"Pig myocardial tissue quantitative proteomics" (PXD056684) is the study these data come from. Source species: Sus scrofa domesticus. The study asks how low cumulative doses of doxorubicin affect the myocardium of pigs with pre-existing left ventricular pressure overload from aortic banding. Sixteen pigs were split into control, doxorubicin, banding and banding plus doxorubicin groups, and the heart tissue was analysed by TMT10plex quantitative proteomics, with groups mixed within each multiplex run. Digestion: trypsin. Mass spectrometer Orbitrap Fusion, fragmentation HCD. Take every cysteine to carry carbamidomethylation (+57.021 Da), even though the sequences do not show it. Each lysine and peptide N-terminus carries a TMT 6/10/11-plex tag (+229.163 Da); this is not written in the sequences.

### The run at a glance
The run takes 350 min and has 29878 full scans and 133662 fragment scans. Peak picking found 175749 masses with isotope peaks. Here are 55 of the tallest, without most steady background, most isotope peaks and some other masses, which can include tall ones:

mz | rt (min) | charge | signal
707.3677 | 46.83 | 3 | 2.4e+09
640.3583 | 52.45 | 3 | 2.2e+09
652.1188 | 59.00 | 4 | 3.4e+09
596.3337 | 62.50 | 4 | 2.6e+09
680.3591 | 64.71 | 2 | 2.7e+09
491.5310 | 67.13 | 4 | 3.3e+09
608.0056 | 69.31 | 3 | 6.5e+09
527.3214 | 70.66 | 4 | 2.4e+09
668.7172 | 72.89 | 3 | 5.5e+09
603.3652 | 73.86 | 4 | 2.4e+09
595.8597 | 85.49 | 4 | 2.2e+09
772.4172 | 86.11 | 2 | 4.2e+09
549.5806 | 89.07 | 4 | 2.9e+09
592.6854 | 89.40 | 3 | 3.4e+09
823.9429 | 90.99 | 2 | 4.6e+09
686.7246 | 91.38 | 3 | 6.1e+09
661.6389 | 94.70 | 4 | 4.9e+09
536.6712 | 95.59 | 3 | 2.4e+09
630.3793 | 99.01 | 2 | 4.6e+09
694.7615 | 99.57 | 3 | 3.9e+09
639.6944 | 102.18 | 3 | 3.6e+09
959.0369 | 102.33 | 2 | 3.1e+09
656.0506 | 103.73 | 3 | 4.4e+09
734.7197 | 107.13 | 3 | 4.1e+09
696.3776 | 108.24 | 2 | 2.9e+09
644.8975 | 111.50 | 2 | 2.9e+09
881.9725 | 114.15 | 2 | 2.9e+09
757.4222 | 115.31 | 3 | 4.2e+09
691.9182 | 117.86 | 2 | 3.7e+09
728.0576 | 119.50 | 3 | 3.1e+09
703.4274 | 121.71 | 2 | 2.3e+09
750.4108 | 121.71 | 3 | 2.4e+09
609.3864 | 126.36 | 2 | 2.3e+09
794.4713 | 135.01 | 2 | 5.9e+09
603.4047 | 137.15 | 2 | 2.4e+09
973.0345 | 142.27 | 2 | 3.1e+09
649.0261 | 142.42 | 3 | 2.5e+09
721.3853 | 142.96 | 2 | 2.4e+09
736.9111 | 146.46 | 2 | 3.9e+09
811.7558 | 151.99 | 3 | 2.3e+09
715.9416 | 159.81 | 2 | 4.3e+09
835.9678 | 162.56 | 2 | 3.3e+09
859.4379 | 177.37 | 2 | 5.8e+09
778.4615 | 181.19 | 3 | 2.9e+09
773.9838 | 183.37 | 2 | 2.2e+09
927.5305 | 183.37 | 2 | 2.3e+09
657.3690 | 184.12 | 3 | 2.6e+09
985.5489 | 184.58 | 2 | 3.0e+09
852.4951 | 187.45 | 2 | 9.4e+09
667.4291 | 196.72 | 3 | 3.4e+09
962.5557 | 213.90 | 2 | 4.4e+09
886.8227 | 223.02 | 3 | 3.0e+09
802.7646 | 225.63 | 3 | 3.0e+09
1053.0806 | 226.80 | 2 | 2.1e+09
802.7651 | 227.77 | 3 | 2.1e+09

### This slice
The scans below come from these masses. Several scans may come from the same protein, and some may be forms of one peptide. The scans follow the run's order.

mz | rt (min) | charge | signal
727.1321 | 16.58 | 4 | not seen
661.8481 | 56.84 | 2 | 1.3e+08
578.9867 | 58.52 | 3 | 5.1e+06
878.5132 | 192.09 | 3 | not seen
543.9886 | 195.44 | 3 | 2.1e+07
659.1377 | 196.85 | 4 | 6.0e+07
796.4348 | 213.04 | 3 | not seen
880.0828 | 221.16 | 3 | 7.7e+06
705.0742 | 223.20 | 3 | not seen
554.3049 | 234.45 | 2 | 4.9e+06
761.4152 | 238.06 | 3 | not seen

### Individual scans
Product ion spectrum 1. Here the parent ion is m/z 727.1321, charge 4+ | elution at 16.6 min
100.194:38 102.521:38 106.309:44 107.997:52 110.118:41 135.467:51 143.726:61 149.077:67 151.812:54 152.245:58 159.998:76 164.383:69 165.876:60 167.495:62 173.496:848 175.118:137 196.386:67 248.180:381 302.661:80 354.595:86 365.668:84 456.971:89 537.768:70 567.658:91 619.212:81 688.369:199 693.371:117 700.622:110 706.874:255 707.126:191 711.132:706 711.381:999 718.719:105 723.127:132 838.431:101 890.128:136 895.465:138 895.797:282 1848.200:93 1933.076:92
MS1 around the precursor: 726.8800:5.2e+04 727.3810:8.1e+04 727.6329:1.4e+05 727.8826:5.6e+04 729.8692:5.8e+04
Leading candidate: no confident match

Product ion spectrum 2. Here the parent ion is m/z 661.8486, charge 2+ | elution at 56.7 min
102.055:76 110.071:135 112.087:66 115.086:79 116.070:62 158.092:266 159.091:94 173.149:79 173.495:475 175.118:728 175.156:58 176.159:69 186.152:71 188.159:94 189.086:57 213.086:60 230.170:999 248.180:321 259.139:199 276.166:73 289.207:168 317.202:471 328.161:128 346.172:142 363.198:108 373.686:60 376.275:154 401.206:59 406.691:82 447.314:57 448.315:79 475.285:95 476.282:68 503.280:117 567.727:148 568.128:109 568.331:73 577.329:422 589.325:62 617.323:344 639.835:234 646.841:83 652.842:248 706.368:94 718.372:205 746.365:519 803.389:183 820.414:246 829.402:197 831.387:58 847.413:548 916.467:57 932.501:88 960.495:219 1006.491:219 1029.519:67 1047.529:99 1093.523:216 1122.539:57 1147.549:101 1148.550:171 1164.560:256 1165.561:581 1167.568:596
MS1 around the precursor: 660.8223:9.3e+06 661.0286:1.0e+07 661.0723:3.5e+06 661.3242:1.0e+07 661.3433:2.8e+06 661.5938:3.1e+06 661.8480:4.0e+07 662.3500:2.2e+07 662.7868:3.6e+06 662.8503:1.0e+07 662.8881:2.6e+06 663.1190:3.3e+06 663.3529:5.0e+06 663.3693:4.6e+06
Leading candidate: SWNETLSTR
ID confidence: 0.99
Ions assigned: y1 at 175.118 | y2 at 276.166 | y3 at 363.198 | y4 at 476.282 | y5 at 577.329 | y6 at 706.368 | y7 at 820.414 | y8 at 1006.491 | b1 at 317.202 | b2 at 503.280 | b3 at 617.323 | b4 at 746.365 | b5 at 847.413 | b6 at 960.495 | b7 at 1047.529 | y1-NH3 at 158.092 | y2-NH3 at 259.139 | y3-NH3 at 346.172 | y7-NH3 at 803.389 | b5-H2O at 829.402 | b7-H2O at 1029.519 | a1 at 289.207 | a2 at 475.285 | a3 at 589.325 | a4 at 718.372 | a6 at 932.501 | p-H2O^2 at 652.842 | int ST at 189.086 | Imm-E at 102.055 | Imm-R-NH3 at 112.087 | Imm-W at 159.091 | intact tag at 230.170

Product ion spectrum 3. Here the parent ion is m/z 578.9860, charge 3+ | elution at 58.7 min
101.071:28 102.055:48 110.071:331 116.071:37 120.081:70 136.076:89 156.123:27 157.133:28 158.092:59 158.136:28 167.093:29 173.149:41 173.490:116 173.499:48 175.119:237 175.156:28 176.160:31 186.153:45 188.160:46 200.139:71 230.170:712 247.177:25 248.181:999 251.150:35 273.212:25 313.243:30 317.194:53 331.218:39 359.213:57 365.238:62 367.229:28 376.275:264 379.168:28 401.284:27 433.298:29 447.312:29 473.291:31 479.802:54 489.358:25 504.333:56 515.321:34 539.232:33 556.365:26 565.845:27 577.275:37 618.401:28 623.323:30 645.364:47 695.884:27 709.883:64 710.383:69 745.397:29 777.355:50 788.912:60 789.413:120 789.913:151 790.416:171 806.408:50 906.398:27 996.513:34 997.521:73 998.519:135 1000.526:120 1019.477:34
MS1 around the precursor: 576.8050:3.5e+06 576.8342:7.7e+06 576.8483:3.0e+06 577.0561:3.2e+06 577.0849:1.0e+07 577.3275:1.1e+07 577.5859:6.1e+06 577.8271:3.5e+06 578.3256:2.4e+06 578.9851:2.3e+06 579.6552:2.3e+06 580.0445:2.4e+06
Leading candidate: EKLEAEMEAAR
ID confidence: 0.90
Ions assigned: y1 at 175.119 | y3 at 317.194 | y5 at 577.275 | y7 at 777.355 | y8 at 906.398 | y9 at 1019.477 | b1 at 359.213 | b4^2 at 479.802 | b5^2 at 515.321 | b7^2 at 645.364 | b8^2 at 709.883 | b9^2 at 745.397 | y1-NH3 at 158.092 | a1 at 331.218 | Imm-E at 102.055 | intact tag at 230.170 | b8^2 13C at 710.383

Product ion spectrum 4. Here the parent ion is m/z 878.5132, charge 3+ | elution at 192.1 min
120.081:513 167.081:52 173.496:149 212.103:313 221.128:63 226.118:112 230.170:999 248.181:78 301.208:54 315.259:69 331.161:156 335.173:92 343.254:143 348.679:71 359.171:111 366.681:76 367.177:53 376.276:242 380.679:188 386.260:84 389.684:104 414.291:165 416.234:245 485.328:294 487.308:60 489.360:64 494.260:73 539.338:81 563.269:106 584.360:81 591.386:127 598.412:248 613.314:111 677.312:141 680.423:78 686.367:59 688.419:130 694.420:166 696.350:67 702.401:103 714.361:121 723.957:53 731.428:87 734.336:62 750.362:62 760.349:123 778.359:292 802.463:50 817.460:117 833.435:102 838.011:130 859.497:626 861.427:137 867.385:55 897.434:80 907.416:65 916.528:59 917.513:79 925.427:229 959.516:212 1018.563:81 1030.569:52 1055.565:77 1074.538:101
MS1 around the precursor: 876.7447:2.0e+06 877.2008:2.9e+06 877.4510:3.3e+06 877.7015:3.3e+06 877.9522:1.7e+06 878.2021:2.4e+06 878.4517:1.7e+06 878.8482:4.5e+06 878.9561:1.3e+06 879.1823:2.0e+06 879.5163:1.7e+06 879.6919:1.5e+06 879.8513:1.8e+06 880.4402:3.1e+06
Leading candidate: LAALPEKPPAIDWAYYK
ID confidence: 0.99
Ions assigned: y1 at 376.276 | y2 at 539.338 | y3 at 702.401 | y5 at 959.516 | y6 at 1074.538 | y13^2 at 1018.563 | b1 at 343.254 | b2 at 414.291 | b3 at 485.328 | b4 at 598.412 | b7^2 at 591.386 | b10^2 at 723.957 | b12^2 at 838.011 | a1 at 315.259 | int PPAID at 494.260 | int PEK at 584.360 | intact tag at 230.170

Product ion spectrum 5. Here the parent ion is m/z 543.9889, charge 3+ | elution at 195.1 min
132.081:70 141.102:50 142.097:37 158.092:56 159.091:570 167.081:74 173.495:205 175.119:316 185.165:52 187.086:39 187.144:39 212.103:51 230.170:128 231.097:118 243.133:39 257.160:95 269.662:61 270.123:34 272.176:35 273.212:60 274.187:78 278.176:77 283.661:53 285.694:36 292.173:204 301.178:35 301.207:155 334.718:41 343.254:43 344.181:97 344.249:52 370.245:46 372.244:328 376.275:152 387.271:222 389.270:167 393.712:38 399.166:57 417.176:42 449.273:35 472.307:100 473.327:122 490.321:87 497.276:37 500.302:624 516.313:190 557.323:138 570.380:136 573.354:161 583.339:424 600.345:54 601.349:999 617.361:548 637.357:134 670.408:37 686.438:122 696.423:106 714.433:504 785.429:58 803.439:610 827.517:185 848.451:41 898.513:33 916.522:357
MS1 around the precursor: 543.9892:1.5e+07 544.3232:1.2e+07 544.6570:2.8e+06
Leading candidate: AAQTLLWTELVR
ID confidence: 0.99
Ions assigned: y1 at 175.119 | y2 at 274.187 | y3 at 387.271 | y4 at 516.313 | y5 at 617.361 | y6 at 803.439 | y7 at 916.522 | b1 at 301.207 | b2 at 372.244 | b3 at 500.302 | b4 at 601.349 | b5 at 714.433 | b6 at 827.517 | y1-NH3 at 158.092 | y2-NH3 at 257.160 | y3-NH3 at 370.245 | y6-H2O at 785.429 | y6-NH3^2 at 393.712 | y7-H2O at 898.513 | y9-NH3^2 at 557.323 | b4-H2O at 583.339 | b5-H2O at 696.423 | a1 at 273.212 | a2 at 344.249 | a3 at 472.307 | a4 at 573.354 | a5 at 686.438 | int TE at 231.097 | int EL at 243.133 | int TEL at 344.181 | int WTE-H2O at 399.166 | int WTE at 417.176 | Imm-W at 159.091 | intact tag at 230.170

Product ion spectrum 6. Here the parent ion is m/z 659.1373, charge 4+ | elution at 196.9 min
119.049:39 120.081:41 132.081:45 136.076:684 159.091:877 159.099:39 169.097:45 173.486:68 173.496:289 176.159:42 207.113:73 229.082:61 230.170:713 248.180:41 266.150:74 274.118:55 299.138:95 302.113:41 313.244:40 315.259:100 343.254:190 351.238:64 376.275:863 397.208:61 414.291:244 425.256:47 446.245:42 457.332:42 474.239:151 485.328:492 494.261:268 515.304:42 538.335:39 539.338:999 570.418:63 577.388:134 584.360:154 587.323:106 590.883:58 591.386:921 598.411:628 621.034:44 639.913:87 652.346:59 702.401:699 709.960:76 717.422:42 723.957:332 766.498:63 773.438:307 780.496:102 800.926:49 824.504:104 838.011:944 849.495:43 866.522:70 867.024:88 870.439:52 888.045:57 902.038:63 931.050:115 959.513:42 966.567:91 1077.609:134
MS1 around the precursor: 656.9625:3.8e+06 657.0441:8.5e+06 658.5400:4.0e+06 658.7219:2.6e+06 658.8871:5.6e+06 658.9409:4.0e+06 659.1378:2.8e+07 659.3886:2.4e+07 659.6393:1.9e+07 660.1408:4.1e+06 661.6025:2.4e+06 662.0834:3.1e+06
Same neutral mass as scan 4, at another charge, but 5 min later. The peaks in common include that scan's b4, b7^2, b10^2, b12^2, y1, y2, y3 and y5.
Leading candidate: LAALPEKPPAIDWAYYK
ID confidence: 0.99
Ions assigned: y1 at 376.275 | y2 at 539.338 | y3 at 702.401 | y4 at 773.438 | y5 at 959.513 | b1 at 343.254 | b2 at 414.291 | b3 at 485.328 | b4 at 598.411 | b6 at 824.504 | b7^2 at 591.386 | b8^2 at 639.913 | b10^2 at 723.957 | b11^2 at 780.496 | b12^2 at 838.011 | b13^2 at 931.050 | b14^2 at 966.567 | a1 at 315.259 | a3 at 457.332 | a4 at 570.418 | int PA at 169.097 | int PPA at 266.150 | int DW-CO at 274.118 | int DW at 302.113 | int PAID at 397.208 | int PPAID at 494.261 | int PEK at 584.360 | int PEKPPA at 849.495 | Imm-Y at 136.076 | Imm-W at 159.091 | intact tag at 230.170

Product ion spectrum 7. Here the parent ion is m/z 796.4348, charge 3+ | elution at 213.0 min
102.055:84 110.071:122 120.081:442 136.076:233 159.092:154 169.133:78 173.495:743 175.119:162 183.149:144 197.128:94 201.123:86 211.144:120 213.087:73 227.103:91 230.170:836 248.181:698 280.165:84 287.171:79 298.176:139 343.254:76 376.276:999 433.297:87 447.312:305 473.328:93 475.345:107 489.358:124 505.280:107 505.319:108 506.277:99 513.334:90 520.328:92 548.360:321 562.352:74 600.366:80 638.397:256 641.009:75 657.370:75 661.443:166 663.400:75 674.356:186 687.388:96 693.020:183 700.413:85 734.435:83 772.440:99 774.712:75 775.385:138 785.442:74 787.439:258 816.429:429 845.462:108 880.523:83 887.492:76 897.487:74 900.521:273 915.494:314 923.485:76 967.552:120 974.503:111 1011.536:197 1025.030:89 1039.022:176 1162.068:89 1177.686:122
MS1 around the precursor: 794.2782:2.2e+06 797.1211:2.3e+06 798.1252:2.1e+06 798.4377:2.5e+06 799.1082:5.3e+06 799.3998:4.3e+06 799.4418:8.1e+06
Leading candidate: SLEDLIFESLPENASHK
ID confidence: 0.98
Ions assigned: y1 at 376.276 | y2 at 513.334 | y3 at 600.366 | y5 at 785.442 | y7 at 1011.536 | y7^2 at 506.277 | b4 at 674.356 | b5 at 787.439 | b6 at 900.521 | int SLP-H2O at 280.165 | int SLP at 298.176 | Imm-E at 102.055 | Imm-H at 110.071 | Imm-F at 120.081 | intact tag at 230.170

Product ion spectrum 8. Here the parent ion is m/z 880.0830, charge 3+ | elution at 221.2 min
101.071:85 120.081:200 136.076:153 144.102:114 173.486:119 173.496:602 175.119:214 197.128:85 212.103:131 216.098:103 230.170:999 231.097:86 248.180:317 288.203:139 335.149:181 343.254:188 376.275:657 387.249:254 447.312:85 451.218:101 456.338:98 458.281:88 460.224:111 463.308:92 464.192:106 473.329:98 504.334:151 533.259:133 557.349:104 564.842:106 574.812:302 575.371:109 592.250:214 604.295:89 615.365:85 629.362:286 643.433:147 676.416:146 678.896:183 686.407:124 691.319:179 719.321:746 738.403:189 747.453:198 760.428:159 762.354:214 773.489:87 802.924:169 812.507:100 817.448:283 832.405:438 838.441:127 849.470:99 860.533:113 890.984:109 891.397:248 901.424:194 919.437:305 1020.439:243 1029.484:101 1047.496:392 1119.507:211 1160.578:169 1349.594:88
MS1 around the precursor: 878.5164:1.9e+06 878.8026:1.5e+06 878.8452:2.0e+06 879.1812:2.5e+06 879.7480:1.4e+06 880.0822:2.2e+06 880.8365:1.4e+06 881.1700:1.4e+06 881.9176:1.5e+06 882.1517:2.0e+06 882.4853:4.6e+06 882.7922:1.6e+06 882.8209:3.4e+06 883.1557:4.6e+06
Leading candidate: unknown

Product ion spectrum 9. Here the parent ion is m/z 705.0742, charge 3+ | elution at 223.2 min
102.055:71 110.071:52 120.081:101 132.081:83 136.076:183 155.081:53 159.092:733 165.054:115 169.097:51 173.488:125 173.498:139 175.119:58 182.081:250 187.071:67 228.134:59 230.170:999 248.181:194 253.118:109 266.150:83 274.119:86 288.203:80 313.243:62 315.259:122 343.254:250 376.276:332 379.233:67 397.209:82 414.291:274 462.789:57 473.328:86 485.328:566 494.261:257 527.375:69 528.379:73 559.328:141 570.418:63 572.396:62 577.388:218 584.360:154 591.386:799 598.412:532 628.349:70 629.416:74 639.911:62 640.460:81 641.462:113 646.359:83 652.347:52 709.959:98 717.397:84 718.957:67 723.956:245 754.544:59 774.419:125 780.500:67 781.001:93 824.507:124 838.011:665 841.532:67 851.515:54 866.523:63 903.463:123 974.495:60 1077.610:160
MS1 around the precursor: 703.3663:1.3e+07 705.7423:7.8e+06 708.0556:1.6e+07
Compared with scan 4, this peptide measures about 520.32 Da lighter. The peaks in common include scan 4's b1, b2, b3, b4, b7^2, b10^2 and b12^2. Moved by the same mass: that scan's y3 to 182.081 (y1 here).
Leading candidate: LAALPEKPPAIDWAY
ID confidence: 0.99
Ions assigned: y1 at 182.081 | y2 at 253.118 | b1 at 343.254 | b2 at 414.291 | b3 at 485.328 | b4 at 598.412 | b6 at 824.507 | b7^2 at 591.386 | b8^2 at 639.911 | b10^2 at 723.956 | b11^2 at 780.500 | b12^2 at 838.011 | a1 at 315.259 | a4 at 570.418 | int PA at 169.097 | int PPA at 266.150 | int PPAI at 379.233 | int PAID at 397.209 | int PPAID at 494.261 | int PEK at 584.360 | Imm-E at 102.055 | Imm-Y at 136.076 | Imm-W at 159.092 | intact tag at 230.170 | b11^2 13C at 781.001

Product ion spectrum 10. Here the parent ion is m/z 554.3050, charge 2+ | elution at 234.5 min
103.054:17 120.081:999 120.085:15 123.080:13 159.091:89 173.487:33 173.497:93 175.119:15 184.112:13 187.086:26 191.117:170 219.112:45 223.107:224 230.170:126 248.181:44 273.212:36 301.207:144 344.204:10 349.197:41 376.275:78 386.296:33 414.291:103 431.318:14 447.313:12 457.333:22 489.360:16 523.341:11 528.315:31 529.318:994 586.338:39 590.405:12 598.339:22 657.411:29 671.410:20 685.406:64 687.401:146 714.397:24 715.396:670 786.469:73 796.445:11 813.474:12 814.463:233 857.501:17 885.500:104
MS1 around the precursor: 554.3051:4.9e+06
Leading candidate: AIDWVAFG
ID confidence: 0.98
Ions assigned: y2 at 223.107 | b1 at 301.207 | b2 at 414.291 | b3 at 529.318 | b4 at 715.396 | b5 at 814.463 | b6 at 885.500 | a1 at 273.212 | a2 at 386.296 | a4 at 687.401 | a5 at 786.469 | a6 at 857.501 | int AF-CO at 191.117 | int AF at 219.112 | Imm-F at 120.081 | Imm-W at 159.091 | intact tag at 230.170

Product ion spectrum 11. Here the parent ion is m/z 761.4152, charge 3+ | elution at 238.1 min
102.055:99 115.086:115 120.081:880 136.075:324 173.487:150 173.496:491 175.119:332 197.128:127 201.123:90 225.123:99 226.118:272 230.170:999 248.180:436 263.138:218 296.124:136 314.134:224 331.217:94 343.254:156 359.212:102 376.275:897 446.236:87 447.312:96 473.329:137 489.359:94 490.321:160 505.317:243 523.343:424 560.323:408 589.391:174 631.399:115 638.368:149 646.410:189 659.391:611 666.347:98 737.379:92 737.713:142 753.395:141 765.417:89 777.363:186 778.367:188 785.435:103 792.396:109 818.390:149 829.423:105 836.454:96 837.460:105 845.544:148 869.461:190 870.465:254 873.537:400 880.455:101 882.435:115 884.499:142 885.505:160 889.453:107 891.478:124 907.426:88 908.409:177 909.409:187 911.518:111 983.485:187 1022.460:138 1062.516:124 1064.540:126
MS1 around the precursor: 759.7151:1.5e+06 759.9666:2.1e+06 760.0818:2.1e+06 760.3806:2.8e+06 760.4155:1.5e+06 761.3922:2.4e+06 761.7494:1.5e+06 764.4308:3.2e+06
Leading candidate: LFVGNLPTDITEDDFK
ID confidence: 0.99
Ions assigned: y1 at 376.275 | y2 at 523.343 | y3 at 638.368 | y4 at 753.395 | y5 at 882.435 | y6 at 983.485 | b1 at 343.254 | b2 at 490.321 | b3 at 589.391 | b4 at 646.410 | b6 at 873.537 | a6 at 845.544 | int PTD-H2O at 296.124 | int PTD at 314.134 | Imm-E at 102.055 | Imm-F at 120.081 | intact tag at 230.170

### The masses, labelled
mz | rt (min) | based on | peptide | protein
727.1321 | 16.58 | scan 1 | not assigned | -
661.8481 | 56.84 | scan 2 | SWNETLSTR | ATP5PD
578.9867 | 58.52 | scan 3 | EKLEAEMEAAR | PSPC1
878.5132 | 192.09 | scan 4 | LAALPEKPPAIDWAYYK | ATP5PD
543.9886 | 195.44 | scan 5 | AAQTLLWTELVR | NDUFS8
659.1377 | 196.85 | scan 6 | LAALPEKPPAIDWAYYK | ATP5PD
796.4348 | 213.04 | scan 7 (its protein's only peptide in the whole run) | SLEDLIFESLPENASHK | ATE1 (rests on one peptide)
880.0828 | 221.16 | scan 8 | not assigned | -
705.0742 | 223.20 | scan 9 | LAALPEKPPAIDWAY | ATP5PD
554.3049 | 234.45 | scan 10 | AIDWVAFG | ATP5PD
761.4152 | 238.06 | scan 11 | LFVGNLPTDITEDDFK | PSPC1

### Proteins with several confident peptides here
- Scans 2, 4, 6, 9 and 10: 4 peptides of ATP synthase peripheral stalk subunit d, mitochondrial (ATP5PD, A0A8D0MU98). These scans cover residues 20-27 and 43-68 of its 171 residues.
- Scans 3 and 11: 2 peptides of Paraspeckle component 1 (PSPC1, A0A286ZKW2). These scans cover residues 82-97 and 300-310 of its 521 residues.